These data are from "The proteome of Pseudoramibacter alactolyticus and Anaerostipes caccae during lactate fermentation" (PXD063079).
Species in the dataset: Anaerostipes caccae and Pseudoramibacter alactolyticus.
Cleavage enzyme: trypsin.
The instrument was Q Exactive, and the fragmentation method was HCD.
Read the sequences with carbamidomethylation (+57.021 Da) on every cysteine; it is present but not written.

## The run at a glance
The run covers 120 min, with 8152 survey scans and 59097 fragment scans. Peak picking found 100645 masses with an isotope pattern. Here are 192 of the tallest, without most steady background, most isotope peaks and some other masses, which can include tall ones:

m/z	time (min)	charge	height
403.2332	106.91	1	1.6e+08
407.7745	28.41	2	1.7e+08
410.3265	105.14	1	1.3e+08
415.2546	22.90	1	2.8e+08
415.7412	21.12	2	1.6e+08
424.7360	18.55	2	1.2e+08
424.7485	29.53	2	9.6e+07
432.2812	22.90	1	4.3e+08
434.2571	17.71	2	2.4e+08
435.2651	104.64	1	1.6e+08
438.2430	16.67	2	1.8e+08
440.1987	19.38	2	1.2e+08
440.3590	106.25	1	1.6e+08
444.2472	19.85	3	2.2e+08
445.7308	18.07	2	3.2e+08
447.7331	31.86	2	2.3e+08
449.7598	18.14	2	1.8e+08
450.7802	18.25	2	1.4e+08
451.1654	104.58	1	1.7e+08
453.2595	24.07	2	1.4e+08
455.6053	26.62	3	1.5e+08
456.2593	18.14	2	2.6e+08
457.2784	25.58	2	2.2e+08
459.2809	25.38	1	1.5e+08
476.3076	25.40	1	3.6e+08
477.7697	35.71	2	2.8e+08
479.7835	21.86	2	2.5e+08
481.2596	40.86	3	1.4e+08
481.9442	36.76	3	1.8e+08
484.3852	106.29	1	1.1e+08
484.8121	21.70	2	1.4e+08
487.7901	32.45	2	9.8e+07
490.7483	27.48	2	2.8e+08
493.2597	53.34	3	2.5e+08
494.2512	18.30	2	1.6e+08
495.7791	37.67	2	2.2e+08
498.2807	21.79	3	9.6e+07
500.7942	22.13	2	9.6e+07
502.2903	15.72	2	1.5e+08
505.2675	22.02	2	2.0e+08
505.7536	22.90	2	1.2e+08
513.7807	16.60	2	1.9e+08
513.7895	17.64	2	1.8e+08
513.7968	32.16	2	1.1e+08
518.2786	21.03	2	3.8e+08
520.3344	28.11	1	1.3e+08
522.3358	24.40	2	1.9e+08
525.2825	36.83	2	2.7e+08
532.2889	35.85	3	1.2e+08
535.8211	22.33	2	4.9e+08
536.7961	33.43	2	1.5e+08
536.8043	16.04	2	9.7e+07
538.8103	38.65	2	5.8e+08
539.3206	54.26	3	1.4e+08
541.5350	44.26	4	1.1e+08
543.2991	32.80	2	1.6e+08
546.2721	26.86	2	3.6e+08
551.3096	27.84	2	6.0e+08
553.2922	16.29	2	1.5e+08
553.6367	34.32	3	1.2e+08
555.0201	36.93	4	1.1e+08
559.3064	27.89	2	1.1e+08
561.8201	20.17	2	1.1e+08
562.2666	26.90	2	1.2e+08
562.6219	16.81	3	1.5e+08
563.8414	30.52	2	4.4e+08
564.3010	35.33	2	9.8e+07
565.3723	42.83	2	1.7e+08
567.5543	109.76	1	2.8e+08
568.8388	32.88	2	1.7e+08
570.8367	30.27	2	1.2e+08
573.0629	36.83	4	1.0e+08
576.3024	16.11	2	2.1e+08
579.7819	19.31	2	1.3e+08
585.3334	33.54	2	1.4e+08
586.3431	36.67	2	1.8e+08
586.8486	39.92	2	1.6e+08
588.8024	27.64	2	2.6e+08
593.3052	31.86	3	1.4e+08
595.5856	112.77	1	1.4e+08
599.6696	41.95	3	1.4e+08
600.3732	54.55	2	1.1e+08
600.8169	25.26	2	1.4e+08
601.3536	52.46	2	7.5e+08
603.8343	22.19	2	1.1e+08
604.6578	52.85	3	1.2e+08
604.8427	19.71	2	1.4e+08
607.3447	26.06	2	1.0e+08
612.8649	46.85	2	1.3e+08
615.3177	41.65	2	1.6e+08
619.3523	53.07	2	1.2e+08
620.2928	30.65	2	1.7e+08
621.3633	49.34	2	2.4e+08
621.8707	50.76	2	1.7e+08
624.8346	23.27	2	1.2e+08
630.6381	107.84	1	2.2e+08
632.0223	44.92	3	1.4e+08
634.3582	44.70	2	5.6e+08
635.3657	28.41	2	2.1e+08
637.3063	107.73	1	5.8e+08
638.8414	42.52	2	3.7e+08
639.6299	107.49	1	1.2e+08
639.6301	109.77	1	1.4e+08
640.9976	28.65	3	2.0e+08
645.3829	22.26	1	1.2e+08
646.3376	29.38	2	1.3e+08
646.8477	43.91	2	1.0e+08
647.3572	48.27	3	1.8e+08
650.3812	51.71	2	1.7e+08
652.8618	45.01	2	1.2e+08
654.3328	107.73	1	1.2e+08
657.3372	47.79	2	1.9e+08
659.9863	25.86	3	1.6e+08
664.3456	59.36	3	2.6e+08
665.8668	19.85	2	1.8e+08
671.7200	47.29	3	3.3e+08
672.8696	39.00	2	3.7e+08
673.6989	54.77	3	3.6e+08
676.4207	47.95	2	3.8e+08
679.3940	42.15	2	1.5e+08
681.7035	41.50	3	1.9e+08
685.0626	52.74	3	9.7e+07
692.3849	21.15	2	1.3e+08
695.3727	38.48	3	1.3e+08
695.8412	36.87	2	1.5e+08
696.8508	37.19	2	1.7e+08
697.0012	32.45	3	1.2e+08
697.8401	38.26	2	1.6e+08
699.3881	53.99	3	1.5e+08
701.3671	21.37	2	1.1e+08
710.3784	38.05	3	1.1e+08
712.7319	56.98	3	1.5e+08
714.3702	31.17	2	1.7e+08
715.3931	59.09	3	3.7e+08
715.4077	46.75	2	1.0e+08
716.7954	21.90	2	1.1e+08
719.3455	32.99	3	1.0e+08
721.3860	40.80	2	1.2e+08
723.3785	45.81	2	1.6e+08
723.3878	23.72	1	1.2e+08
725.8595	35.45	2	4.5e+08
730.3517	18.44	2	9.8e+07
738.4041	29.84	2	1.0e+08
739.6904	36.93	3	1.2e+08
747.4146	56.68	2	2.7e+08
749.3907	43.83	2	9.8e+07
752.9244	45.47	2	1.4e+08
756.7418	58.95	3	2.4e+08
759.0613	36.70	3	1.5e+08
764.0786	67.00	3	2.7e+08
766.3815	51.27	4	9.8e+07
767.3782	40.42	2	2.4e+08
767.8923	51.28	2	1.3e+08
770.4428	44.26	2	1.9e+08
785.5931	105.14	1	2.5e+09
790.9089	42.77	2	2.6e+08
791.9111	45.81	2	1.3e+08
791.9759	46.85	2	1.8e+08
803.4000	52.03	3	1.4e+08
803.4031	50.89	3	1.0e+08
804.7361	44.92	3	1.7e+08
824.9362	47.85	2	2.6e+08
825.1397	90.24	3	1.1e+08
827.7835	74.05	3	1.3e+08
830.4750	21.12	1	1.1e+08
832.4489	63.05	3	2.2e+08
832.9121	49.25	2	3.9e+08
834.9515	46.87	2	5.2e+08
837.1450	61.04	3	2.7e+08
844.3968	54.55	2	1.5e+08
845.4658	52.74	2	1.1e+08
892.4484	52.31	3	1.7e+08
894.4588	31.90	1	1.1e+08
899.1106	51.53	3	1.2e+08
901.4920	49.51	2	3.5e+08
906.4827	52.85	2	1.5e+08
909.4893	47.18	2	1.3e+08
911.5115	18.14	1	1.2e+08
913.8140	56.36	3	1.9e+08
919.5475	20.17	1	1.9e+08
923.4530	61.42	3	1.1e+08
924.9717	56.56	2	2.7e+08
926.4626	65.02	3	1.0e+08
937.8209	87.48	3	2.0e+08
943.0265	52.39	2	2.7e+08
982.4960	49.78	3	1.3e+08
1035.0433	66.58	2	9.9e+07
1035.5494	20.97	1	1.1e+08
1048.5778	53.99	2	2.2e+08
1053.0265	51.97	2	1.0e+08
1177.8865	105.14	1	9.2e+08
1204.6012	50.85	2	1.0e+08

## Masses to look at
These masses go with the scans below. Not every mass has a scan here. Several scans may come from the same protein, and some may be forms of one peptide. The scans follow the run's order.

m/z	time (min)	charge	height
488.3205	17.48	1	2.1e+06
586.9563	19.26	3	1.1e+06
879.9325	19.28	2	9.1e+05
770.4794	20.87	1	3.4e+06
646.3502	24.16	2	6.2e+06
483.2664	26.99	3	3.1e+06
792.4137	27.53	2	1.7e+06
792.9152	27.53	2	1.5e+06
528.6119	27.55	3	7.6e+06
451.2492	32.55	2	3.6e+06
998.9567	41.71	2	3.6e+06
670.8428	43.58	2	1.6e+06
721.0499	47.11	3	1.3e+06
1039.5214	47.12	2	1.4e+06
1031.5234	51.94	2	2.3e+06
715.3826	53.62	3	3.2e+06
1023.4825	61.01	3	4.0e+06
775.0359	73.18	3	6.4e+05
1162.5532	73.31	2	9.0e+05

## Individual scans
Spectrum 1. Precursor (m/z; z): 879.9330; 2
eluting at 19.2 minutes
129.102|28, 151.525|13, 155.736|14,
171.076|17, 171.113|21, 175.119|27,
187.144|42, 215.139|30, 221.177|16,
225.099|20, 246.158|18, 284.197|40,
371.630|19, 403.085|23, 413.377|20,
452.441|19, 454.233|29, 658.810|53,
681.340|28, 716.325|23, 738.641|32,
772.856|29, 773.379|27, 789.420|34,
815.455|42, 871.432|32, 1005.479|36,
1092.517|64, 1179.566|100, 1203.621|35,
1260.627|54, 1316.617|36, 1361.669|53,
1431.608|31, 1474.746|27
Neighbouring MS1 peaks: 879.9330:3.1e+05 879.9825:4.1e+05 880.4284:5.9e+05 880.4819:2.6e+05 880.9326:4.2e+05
Annotation:
  175.12 y1+ +R
  246.16 y2+ +A
  1005.48 y9+
  1092.52 y10+ +S
  1179.57 y11+ +S
  1316.62 y12+ +H
  658.81 y12++
  1431.61 y13+ +D
  716.33 y13++
  772.86 y14++ +I
  215.14 b2+ +TI
  187.14 a2+
  871.43 parent-NH3++
  225.10 int(HS)
Matches:
#1 TIIDHSSGEITTEEAR - 99%
Source protein: Homoserine kinase (ANACAC_03243, B0MH06, Anaerostipes caccae)

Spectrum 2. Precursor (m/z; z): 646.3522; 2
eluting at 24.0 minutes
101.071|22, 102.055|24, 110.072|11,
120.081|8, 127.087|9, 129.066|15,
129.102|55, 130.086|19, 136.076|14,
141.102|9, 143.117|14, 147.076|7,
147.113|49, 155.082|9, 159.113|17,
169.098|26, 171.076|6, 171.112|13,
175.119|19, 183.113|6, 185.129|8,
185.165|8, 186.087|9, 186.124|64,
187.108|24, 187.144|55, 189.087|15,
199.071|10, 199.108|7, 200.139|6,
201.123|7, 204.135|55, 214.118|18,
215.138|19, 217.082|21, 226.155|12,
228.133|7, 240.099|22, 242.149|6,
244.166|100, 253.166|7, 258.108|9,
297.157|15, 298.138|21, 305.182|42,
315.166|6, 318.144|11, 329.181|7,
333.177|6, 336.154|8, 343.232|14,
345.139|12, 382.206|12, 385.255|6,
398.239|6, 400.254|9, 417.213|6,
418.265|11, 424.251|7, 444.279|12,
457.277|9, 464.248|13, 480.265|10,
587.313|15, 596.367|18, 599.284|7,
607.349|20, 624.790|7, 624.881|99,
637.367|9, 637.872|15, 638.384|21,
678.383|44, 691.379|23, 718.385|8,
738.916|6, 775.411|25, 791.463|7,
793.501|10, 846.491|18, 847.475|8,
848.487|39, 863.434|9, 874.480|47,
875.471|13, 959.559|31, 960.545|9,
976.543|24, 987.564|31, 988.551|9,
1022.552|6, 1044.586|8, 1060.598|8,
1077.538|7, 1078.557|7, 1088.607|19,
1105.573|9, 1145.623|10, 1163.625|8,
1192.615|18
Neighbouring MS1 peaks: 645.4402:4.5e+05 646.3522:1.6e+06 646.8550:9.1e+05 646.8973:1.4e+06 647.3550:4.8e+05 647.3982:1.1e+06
Annotation:
  147.11 y1+ +K
  244.17 y2+ +P
  343.23 y3+ +V
  444.28 y4+ +T
  607.35 y5+ +Y
  678.38 y6+ +A
  791.46 y7+ +I
  848.49 y8+ +G
  976.54 y9+ +Q
  1105.57 y10+ +E
  1192.62 y11+ +S
  187.11 b2+ +VS
  129.10 y1-H2O+
  130.09 y1-NH3+
  226.16 y2-H2O+
  480.27 y9-NH3++
  169.10 b2-H2O+
  298.14 b3-H2O+
  159.11 a2+
  242.15 int(GIA)
  318.14 int(AYT-H2O)
  336.15 int(AYT)
  345.14 int(SEQ)
  101.07 immonium Q
  102.06 immonium E
  136.08 immonium Y
Matches:
#1 VSEQGIAYTVPK - 99%
Source protein: Homoserine kinase (ANACAC_03243, B0MH06, Anaerostipes caccae)
Likely also present: IRGVYEGVLTGK [z=2] - y2+ 204.14, y3+ 305.18, y4+ 418.27, b6+ 718.39, b7+ 775.41, b8+ 874.48, b9+ 987.56, y10+ 1022.55, b10+ 1088.61, b11+ 1145.62

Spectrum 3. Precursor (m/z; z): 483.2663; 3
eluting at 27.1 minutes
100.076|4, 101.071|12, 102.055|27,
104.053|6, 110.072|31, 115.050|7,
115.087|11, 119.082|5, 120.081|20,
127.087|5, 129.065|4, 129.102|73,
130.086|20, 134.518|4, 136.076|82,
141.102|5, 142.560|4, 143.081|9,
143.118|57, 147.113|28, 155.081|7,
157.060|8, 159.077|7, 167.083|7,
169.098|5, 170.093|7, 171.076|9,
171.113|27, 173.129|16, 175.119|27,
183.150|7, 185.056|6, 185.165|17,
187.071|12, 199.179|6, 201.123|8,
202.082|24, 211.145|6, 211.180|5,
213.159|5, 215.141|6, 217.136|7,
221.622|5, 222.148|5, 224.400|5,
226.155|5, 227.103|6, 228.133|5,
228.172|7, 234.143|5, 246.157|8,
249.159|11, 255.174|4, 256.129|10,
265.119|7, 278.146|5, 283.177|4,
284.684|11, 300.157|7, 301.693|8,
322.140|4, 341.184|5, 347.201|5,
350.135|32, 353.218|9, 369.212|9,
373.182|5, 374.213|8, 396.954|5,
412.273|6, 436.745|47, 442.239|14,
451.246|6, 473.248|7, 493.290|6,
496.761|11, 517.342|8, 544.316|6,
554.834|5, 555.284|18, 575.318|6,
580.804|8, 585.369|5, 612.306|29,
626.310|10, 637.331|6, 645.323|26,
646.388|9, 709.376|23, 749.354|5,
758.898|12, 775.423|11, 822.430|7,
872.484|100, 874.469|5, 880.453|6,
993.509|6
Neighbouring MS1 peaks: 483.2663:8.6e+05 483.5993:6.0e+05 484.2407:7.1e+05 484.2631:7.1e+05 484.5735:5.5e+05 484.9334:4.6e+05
Annotation:
  175.12 y1+ +R
  517.34 y4+ +TKL
  646.39 y5+ +E
  775.42 y6+ +E
  872.48 y7+ +P
  436.75 y7++
  493.29 y8++ +L
  171.11 b2+ +IG
  300.16 b3+ +E
  580.80 b10++
  637.33 b11++ +L
  143.12 a2+
  350.14 int(GEY)
  102.06 immonium E
  136.08 immonium Y
Matches:
#1 IGEYLPEETKLR - 99%
Source protein: Homoserine kinase (ANACAC_03243, B0MH06, Anaerostipes caccae)

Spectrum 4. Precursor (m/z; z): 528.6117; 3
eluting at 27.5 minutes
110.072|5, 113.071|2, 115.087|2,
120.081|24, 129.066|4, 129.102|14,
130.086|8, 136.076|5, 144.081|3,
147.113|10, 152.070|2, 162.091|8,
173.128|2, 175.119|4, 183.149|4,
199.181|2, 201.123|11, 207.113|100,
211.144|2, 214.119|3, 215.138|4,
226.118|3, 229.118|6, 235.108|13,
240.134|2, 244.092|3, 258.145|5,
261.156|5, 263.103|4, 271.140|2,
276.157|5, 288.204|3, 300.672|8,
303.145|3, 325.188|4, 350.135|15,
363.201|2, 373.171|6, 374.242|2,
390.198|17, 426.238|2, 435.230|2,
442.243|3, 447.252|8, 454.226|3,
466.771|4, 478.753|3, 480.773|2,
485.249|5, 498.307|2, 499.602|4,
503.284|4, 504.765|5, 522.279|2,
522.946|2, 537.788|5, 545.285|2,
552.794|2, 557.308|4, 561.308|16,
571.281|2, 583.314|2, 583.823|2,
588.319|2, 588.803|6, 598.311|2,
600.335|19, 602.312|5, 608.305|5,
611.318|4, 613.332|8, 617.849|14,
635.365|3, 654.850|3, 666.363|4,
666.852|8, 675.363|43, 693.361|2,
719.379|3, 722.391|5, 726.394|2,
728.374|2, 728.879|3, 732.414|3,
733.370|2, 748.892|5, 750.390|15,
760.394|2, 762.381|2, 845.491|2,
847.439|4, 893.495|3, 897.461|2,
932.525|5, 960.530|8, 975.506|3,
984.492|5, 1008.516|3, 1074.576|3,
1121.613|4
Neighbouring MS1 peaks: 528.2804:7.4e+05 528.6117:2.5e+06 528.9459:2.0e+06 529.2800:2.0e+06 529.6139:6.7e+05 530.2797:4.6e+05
Annotation:
  147.11 y1+ +K
  276.16 y2+ +E
  390.20 y3+ +N
  503.28 y4+ +I
  600.34 y5+ +P
  300.67 y5++
  893.50 y7+ +RH
  447.25 y7++
  1008.52 y8+ +D
  504.77 y8++
  1121.61 y9+ +L
  561.31 y9++
  617.85 y10++ +I
  675.36 y11++ +D
  748.89 y12++ +F
  499.60 y12+++
  235.11 b2+ +SF
  350.14 b3+ +D
  847.44 b7+
  984.49 b8+ +H
  129.10 y1-H2O+
  130.09 y1-NH3+
  258.15 y2-H2O+
  373.17 y3-NH3+
  583.31 y5-NH3+
  719.38 y6-H2O+
  552.79 y9-NH3++
  666.36 y11-H2O++
  666.85 y11-NH3++
  207.11 a2+
  183.15 int(PI-CO)
  201.12 int(DI-CO)
  211.14 int(PI)
  229.12 int(DI)
  244.09 int(NE)
  263.10 int(FD)
  325.19 int(PIN)
  498.31 int(ILDR)
  522.28 int(LDRH)
  110.07 immonium H
  120.08 immonium F
Matches:
#1 SFDILDRHPINEK - 99%
Source protein: Homoserine kinase (ANACAC_03243, B0MH06, Anaerostipes caccae)

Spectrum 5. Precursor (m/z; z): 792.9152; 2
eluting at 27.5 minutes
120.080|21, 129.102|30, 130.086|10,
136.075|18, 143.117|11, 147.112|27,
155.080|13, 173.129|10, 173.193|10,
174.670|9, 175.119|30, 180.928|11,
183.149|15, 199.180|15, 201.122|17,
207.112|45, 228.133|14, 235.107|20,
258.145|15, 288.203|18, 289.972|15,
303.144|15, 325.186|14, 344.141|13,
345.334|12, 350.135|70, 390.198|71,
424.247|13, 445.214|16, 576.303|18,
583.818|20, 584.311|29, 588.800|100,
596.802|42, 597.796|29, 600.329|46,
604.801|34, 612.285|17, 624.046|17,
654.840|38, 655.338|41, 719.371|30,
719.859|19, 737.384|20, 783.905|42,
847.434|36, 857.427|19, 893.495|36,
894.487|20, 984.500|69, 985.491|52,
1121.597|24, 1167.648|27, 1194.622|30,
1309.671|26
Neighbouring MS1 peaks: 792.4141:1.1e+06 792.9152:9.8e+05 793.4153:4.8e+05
Annotation:
  147.11 y1+ +K
  390.20 y3+ +NE
  600.33 y5+ +PI
  737.38 y6+ +H
  893.50 y7+ +R
  1121.60 y9+ +LD
  235.11 b2+ +SF
  350.14 b3+ +D
  576.30 b5+ +IL
  847.43 b7+ +DR
  984.50 b8+ +H
  1194.62 b10+ +PI
  654.84 b11++ +N
  719.37 b12++ +E
  129.10 y1-H2O+
  130.09 y1-NH3+
  258.15 y2-H2O+
  445.21 b4-H2O+
  588.80 b10-H2O++
  207.11 a2+
  783.91 parent-NH3++
  228.13 int(IN)
  325.19 int(PIN)
  120.08 immonium F
  655.34 b11++ 13C
Matches:
#1 SFDILDRHPINEK at M+1 - 99%
Source protein: Homoserine kinase (ANACAC_03243, B0MH06, Anaerostipes caccae)

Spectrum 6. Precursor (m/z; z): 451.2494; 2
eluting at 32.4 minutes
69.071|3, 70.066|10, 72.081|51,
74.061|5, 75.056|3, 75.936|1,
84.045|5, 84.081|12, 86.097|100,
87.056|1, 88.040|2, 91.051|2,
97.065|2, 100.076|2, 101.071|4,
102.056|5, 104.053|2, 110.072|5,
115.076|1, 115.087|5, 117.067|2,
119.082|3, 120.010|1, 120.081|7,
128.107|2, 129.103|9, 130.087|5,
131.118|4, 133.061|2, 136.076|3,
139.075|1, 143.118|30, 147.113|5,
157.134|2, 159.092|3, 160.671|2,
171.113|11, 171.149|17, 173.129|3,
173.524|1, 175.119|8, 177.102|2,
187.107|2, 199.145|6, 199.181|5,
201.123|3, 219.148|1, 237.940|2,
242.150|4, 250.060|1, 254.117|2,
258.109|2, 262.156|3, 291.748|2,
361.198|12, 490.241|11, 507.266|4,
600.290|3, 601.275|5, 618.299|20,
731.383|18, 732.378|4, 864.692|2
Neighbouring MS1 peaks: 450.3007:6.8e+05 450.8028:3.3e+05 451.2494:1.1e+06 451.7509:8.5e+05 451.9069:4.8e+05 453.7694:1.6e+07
Annotation:
  175.12 y1+ +R
  361.20 y2+ +W
  490.24 y3+ +E
  618.30 y4+ +Q
  731.38 y5+ +L
  171.11 b2+ +GL
  600.29 y4-H2O+
  601.28 y4-NH3+
  143.12 a2+
  242.15 int(LQ)
  258.11 int(QE)
  84.05 immonium E-H2O
  86.10 immonium L/I
  101.07 immonium Q
  102.06 immonium E
  159.09 immonium W
Matches:
#1 GLLQEWR - 99%
Source protein: SEC-C domain-containing protein (ANACAC_00082, B0M955, Anaerostipes caccae)

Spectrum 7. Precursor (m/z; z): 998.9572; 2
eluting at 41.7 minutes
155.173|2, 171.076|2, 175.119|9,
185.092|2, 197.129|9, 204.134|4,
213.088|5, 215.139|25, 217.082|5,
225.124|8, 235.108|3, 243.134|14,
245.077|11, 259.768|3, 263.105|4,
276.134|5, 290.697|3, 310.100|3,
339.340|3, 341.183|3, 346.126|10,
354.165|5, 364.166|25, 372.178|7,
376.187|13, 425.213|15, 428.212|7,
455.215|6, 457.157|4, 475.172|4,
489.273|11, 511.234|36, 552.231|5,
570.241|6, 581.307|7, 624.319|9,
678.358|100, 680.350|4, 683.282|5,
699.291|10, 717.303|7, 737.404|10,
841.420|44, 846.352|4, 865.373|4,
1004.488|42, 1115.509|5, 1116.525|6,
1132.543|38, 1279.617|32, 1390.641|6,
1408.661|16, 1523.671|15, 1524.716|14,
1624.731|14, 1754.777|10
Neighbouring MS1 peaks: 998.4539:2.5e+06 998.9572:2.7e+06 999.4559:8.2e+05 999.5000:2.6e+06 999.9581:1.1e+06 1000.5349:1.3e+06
Annotation:
  175.12 y1+ +R
  425.21 y3+ +SY
  581.31 y5+ +GV
  678.36 y6+ +P
  841.42 y7+ +Y
  1004.49 y8+ +Y
  1132.54 y9+ +Q
  1279.62 y10+ +F
  1408.66 y11+ +E
  1523.67 y12+ +D
  1624.73 y13+ +T
  243.13 b2+ +EL
  372.18 b3+ +E
  717.30 b6+ +TDE
  1115.51 y9-NH3+
  1390.64 y11-H2O+
  225.12 b2-H2O+
  354.17 b3-H2O+
  455.22 b4-H2O+
  570.24 b5-H2O+
  699.29 b6-H2O+
  846.35 b7-H2O+
  215.14 a2+
  217.08 int(TD)
  245.08 int(DE)
  276.13 int(FQ)
  341.18 int(PGVS)
  346.13 int(ETD)
Matches:
#1 ELETDEFQYYPGVSYR at M+1 - 99%
Source protein: Homoserine kinase (ANACAC_03243, B0MH06, Anaerostipes caccae)

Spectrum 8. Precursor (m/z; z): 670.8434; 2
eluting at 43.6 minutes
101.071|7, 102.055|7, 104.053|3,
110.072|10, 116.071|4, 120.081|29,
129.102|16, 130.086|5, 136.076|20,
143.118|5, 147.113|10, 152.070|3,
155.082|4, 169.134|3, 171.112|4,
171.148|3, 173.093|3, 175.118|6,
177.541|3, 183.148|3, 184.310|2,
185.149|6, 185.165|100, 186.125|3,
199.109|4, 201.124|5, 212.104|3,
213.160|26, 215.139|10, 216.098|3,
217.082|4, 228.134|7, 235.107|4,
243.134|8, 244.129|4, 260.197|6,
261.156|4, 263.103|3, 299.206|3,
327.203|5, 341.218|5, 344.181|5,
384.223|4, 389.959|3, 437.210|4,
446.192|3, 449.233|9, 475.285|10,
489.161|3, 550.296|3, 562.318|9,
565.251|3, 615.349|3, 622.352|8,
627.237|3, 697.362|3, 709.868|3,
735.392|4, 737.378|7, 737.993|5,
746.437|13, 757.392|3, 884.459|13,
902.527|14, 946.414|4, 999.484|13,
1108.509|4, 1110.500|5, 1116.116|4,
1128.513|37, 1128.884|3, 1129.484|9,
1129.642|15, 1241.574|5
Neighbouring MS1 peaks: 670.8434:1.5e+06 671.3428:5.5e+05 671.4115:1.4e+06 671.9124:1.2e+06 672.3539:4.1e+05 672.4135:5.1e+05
Annotation:
  147.11 y1+ +K
  260.20 y2+ +L
  475.29 y4+ +SQ
  622.35 y5+ +F
  737.38 y6+ +D
  884.46 y7+ +F
  999.48 y8+ +D
  1128.51 y9+ +E
  213.16 b2+ +VI
  129.10 y1-H2O+
  130.09 y1-NH3+
  1110.50 y9-H2O+
  185.17 a2+
  215.14 int(IE-CO)
  216.10 int(SQ)
  235.11 int(FS)
  243.13 int(IE)
  263.10 int(DF)
  101.07 immonium Q
  102.06 immonium E
  120.08 immonium F
Matches:
#1 VIEDFDFSQLK - 99%
Source protein: DUF4867 family protein (ANACAC_02789, B0MGS0, Anaerostipes caccae)
Likely also present: VLGGLGVAIISTNK [z=2] - y2+ 261.16, b4+ 327.20, y4+ 449.23, y5+ 562.32, y7+ 746.44, y9+ 902.53

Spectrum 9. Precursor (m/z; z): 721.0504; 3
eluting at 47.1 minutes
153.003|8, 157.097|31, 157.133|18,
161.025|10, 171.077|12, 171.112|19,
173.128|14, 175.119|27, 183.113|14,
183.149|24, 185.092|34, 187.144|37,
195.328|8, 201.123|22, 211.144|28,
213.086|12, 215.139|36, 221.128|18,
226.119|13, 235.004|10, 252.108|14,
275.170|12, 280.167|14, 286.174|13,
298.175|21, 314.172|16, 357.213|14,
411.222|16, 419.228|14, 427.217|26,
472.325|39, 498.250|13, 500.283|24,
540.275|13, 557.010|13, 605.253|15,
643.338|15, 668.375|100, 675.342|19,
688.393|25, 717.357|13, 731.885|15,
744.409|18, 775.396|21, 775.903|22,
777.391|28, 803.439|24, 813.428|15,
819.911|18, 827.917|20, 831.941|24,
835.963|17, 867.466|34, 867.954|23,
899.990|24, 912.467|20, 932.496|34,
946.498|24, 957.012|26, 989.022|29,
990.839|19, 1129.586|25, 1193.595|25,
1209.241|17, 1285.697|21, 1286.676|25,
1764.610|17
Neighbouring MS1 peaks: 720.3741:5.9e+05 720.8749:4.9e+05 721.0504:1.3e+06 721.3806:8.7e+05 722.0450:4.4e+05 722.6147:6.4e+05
Annotation:
  175.12 y1+ +R
  472.33 y4+ +IAL
  688.39 y6+ +TD
  803.44 y7+ +D
  1193.60 y10+ +DM(+15.99)K
  675.34 y12++ +GV
  731.89 y13++ +I
  775.40 y14++ +S
  831.94 y15++ +L
  867.47 y16++ +A
  185.09 b2+ +SP
  298.18 b3+ +L
  427.22 b4+ +E
  498.25 b5+ +A
  1129.59 y10-CH4SO+
  643.34 y12-CH4SO++
  280.17 b3-H2O+
  157.10 a2+
  314.17 int(LEA)
  357.21 int(SIGV)
  411.22 int(PLEA)
  775.90 y14++ 13C
Matches:
#1 SPLEALSIGVDM(+15.99)KDTDIALR at M+1 - 99%
Source protein: Homoserine kinase (ANACAC_03243, B0MH06, Anaerostipes caccae)

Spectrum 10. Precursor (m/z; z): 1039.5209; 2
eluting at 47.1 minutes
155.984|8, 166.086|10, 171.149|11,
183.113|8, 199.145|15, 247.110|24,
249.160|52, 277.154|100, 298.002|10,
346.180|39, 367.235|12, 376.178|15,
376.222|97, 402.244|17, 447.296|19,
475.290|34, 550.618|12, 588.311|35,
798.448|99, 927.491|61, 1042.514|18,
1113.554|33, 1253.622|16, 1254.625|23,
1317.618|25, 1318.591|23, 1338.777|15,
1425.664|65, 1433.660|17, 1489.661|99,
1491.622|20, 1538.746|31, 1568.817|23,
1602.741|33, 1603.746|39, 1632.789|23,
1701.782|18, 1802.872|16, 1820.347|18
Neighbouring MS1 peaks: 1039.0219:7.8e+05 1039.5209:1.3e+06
Annotation:
  402.24 y4+
  588.31 y6+ +GE
  798.45 y8+ +PI
  927.49 y9+ +E
  1042.51 y10+ +D
  1113.55 y11+ +A
  1317.62 y13+ +GM(+15.99)
  1489.66 y15+ +GD
  1602.74 y16+ +L
  277.15 b2+ +YI
  376.22 b3+ +V
  475.29 b4+ +V
  1425.66 y15-CH4SO+
  1538.75 y16-CH4SO+
  249.16 a2+
  447.30 a4+
  171.15 int(VV-CO)
  199.15 int(VV)
  1603.75 y16+ 13C
Matches:
#1 YIVVLGDGM(+15.99)ADEPIGELGGR at M+1 - 99%
Source protein: Homoserine kinase (ANACAC_03243, B0MH06, Anaerostipes caccae)

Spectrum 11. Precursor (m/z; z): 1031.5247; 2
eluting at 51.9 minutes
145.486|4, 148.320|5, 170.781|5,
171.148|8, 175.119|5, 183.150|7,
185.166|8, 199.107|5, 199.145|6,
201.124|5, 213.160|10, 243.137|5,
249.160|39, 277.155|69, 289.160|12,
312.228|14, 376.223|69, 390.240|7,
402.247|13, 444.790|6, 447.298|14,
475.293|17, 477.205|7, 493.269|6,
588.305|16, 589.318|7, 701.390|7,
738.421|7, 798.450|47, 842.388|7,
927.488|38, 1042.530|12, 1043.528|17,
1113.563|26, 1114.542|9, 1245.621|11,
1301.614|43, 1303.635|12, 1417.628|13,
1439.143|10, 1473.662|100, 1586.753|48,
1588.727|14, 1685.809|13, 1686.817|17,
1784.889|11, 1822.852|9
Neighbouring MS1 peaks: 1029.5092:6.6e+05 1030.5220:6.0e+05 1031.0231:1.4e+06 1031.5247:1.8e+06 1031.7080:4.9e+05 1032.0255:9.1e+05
Annotation:
  175.12 y1+ +R
  289.16 y3+ +GG
  402.25 y4+ +L
  588.31 y6+ +GE
  701.39 y7+ +I
  798.45 y8+ +P
  927.49 y9+ +E
  1042.53 y10+ +D
  1113.56 y11+ +A
  1301.61 y13+ +GM
  1473.66 y15+ +GD
  1586.75 y16+ +L
  1685.81 y17+ +V
  1784.89 y18+ +V
  277.16 b2+ +YI
  376.22 b3+ +V
  475.29 b4+ +V
  249.16 a2+
  447.30 a4+
  171.15 int(VV-CO)
  185.17 int(IV-CO)
  199.15 int(VV)
  213.16 int(IV)
  312.23 int(IVV)
  1043.53 y10+ 13C
  1686.82 y17+ 13C
Matches:
#1 YIVVLGDGMADEPIGELGGR at M+1 - 99%
Source protein: Homoserine kinase (ANACAC_03243, B0MH06, Anaerostipes caccae)

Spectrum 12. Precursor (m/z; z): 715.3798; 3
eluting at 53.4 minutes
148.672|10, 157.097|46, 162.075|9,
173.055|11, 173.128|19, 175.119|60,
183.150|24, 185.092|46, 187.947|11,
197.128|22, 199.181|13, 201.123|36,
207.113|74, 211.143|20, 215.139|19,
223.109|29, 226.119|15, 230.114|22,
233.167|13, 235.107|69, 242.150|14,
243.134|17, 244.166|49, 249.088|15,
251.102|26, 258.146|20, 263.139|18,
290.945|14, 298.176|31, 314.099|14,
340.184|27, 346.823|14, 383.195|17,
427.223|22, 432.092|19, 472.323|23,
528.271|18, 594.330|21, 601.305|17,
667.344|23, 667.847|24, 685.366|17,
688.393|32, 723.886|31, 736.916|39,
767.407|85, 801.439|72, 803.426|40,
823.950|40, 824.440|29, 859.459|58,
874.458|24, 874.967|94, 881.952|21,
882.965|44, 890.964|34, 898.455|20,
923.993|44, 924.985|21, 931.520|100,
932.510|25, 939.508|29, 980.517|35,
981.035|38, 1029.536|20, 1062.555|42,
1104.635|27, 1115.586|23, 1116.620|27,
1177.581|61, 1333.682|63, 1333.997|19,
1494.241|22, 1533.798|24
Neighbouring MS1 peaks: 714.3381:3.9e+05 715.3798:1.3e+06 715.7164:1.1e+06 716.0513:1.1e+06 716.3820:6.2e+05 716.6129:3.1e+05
Annotation:
  175.12 y1+ +R
  472.32 y4+ +IAL
  688.39 y6+ +TD
  803.43 y7+ +D
  931.52 y8+ +K
  1062.56 y9+ +M
  1177.58 y10+ +D
  1333.68 y12+ +GV
  667.34 y12++
  723.89 y13++ +I
  1533.80 y14+ +S
  767.41 y14++
  823.95 y15++ +L
  859.46 y16++ +A
  923.99 y17++ +E
  980.52 y18++ +L
  185.09 b2+ +SP
  298.18 b3+ +L
  427.22 b4+ +E
  157.10 a2+
  258.15 int(SIG)
  340.18 int(PLE)
  667.85 y12++ 13C
Matches:
#1 SPLEALSIGVDMKDTDIALR - 99%
Source protein: Homoserine kinase (ANACAC_03243, B0MH06, Anaerostipes caccae)

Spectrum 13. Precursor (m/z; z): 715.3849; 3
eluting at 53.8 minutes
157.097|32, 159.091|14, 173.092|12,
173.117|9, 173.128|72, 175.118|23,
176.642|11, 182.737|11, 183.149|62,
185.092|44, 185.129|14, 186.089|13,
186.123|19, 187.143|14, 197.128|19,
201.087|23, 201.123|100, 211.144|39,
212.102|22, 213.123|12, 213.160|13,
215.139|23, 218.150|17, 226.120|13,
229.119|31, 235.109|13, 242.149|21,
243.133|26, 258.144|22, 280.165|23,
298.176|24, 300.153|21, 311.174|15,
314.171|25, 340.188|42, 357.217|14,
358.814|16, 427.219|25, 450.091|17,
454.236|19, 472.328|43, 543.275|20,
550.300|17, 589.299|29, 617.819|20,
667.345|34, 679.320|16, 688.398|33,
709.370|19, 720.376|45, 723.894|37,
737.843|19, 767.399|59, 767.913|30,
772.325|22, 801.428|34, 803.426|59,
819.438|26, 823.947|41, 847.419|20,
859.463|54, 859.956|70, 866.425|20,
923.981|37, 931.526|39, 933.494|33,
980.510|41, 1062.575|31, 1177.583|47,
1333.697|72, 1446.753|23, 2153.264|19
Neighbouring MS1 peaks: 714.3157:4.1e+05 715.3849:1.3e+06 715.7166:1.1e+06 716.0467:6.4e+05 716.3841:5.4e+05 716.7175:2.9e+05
The same precursor as scan 12 and at about the same time. Recurring here: that scan's y12+, y12++, y13++, y14++, y15++, y16++, y17++ and y18++.
Annotation:
  175.12 y1+ +R
  472.33 y4+ +IAL
  688.40 y6+ +TD
  803.43 y7+ +D
  931.53 y8+ +K
  1062.58 y9+ +M
  1177.58 y10+ +D
  589.30 y10++
  1333.70 y12+ +GV
  667.35 y12++
  1446.75 y13+ +I
  723.89 y13++
  767.40 y14++ +S
  823.95 y15++ +L
  859.46 y16++ +A
  923.98 y17++ +E
  980.51 y18++ +L
  185.09 b2+ +SP
  298.18 b3+ +L
  427.22 b4+ +E
  280.17 b3-H2O+
  157.10 a2+
  709.37 parent-H2O+++
  173.09 int(EA-CO)
  173.13 int(LS-CO)
  183.15 int(PL-CO)
  185.13 int(AL)
  201.09 int(EA)
  201.12 int(LS)
  211.14 int(PL)
  215.14 int(LE-CO)
  229.12 int(DI)
  243.13 int(LE)
  258.14 int(SIG)
  300.15 int(DIA)
  314.17 int(LEA)
  340.19 int(PLE)
  357.22 int(SIGV)
Matches:
#1 SPLEALSIGVDMKDTDIALR - 99%
Source protein: Homoserine kinase (ANACAC_03243, B0MH06, Anaerostipes caccae)

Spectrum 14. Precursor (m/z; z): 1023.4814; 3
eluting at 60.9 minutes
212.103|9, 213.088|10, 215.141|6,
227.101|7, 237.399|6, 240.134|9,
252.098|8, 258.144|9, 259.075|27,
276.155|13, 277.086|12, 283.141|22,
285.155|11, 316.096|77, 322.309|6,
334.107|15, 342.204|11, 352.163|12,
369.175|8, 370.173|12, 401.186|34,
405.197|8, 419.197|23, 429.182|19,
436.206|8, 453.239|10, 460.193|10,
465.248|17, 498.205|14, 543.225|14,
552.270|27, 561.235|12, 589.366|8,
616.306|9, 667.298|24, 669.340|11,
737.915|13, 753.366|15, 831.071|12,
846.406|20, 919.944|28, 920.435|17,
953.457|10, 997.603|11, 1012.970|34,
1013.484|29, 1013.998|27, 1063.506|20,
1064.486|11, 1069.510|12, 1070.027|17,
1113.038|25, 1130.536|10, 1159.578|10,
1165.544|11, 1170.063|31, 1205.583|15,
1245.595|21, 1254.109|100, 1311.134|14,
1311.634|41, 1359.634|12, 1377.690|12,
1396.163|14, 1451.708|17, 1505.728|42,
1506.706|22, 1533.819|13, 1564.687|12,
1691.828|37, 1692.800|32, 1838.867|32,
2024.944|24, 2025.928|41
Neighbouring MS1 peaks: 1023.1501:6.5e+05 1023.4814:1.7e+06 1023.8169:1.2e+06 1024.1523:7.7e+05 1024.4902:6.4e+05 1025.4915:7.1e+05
Annotation:
  276.16 y2+ +EK
  405.20 y3+ +E
  552.27 y4+ +F
  667.30 y5+ +D
  1063.51 y9+
  1377.69 y12+ +GTR
  1505.73 y14+ +GA
  753.37 y14++
  1691.83 y15+ +W
  846.41 y15++
  1838.87 y16+ +F
  919.94 y16++
  2024.94 y17+ +W
  1012.97 y17++
  1069.51 y18++ +I
  1113.04 y19++ +S
  1170.06 y20++ +N
  1205.58 y21++ +A
  1254.11 y22++ +P
  1311.13 y23++ +N
  1396.16 y25++ +GL
  277.09 b2+ +EM(+15.99)
  334.11 b3+ +G
  561.24 b5+ +LN
  258.14 y2-H2O+
  1359.63 y12-H2O+
  1245.60 y22-NH3++
  213.09 b2-CH4SO+
  259.08 b2-H2O+
  316.10 b3-H2O+
  429.18 b4-H2O+
  543.23 b5-H2O+
  212.10 int(NP)
  283.14 int(NPA)
  285.16 int(GLN)
  370.17 int(PANS)
  669.34 int(PANSIW)
  1311.63 y23++ 13C
Matches:
#1 EM(+15.99)GLNPANSIWFWGAGTRPALDDFEEK at M+1 - 99%
Source protein: Homoserine kinase (ANACAC_03243, B0MH06, Anaerostipes caccae)

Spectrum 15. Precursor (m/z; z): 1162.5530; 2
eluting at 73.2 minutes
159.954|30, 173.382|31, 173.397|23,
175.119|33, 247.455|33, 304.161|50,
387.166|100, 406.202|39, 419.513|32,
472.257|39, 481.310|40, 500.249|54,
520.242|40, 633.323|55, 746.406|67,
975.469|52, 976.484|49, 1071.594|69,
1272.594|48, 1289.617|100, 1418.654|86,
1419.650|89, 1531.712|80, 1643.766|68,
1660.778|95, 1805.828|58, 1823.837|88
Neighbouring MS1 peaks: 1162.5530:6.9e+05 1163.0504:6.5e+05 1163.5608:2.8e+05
Annotation:
  175.12 y1+ +R
  304.16 y2+ +E
  520.24 y4+ +SE
  633.32 y5+ +L
  746.41 y6+ +I
  975.47 y8+ +ND
  1289.62 y10+ +QW
  1418.65 y11+ +E
  1531.71 y12+ +L
  1660.78 y13+ +E
  1823.84 y14+ +Y
  387.17 b3+ +AEW
  500.25 b4+ +L
  1272.59 y10-NH3+
  1643.77 y13-NH3+
  1805.83 y14-H2O+
  472.26 a4+
  1419.65 y11+ 13C
Matches:
#1 AEWLYELEQWNDILSEER at M+1 - 99%
Source protein: SEC-C domain-containing protein (ANACAC_00082, B0M955, Anaerostipes caccae)

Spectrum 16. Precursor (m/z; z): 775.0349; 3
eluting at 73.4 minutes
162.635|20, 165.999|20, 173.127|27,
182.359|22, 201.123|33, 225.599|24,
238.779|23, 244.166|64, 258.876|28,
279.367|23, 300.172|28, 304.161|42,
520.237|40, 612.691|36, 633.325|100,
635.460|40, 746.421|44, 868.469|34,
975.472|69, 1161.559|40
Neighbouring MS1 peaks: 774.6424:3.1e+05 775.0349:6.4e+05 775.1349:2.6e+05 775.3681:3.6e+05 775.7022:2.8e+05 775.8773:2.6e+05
Annotation:
  304.16 y2+ +ER
  520.24 y4+ +SE
  633.33 y5+ +L
  975.47 y8+ +NDI
  1161.56 y9+ +W
Matches:
#1 AEWLYELEQWNDILSEER - 90%
Source protein: SEC-C domain-containing protein (ANACAC_00082, B0M955, Anaerostipes caccae)

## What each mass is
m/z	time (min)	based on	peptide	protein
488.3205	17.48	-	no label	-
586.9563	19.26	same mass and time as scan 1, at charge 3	TIIDHSSGEITTEEAR	Homoserine kinase (B0MH06)
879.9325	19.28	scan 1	TIIDHSSGEITTEEAR	Homoserine kinase (B0MH06)
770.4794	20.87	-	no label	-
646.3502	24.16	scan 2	VSEQGIAYTVPK	Homoserine kinase (B0MH06)
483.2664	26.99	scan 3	IGEYLPEETKLR	Homoserine kinase (B0MH06)
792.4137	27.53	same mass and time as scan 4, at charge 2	SFDILDRHPINEK	Homoserine kinase (B0MH06)
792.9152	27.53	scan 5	SFDILDRHPINEK at M+1	Homoserine kinase (B0MH06)
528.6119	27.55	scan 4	SFDILDRHPINEK	Homoserine kinase (B0MH06)
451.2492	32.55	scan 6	GLLQEWR	SEC-C domain-containing protein (B0M955)
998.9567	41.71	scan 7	ELETDEFQYYPGVSYR at M+1	Homoserine kinase (B0MH06)
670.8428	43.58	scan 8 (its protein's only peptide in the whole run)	VIEDFDFSQLK	DUF4867 family protein (B0MGS0) (rests on one peptide)
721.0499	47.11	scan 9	SPLEALSIGVDM(+15.99)KDTDIALR at M+1	Homoserine kinase (B0MH06)
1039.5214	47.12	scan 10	YIVVLGDGM(+15.99)ADEPIGELGGR at M+1	Homoserine kinase (B0MH06)
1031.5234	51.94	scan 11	YIVVLGDGMADEPIGELGGR at M+1	Homoserine kinase (B0MH06)
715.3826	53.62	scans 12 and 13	SPLEALSIGVDMKDTDIALR	Homoserine kinase (B0MH06)
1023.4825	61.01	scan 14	EM(+15.99)GLNPANSIWFWGAGTRPALDDFEEK at M+1	Homoserine kinase (B0MH06)
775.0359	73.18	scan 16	AEWLYELEQWNDILSEER	SEC-C domain-containing protein (B0M955)
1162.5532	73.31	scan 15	AEWLYELEQWNDILSEER at M+1	SEC-C domain-containing protein (B0M955)

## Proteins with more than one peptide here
- Scans 1, 2, 3, 4, 5, 7, 9, 10, 11, 12, 13 and 14: 8 peptides of Homoserine kinase (ANACAC_03243, B0MH06, Anaerostipes caccae). These scans cover residues 3-22, 39-50, 76-95, 111-126, 135-150, 174-185, 191-203 and 206-232 of its 399 residues.
- Scans 6, 15 and 16: 2 peptides of SEC-C domain-containing protein (ANACAC_00082, B0M955, Anaerostipes caccae). These scans cover residues 2-8 and 109-126 of its 168 residues.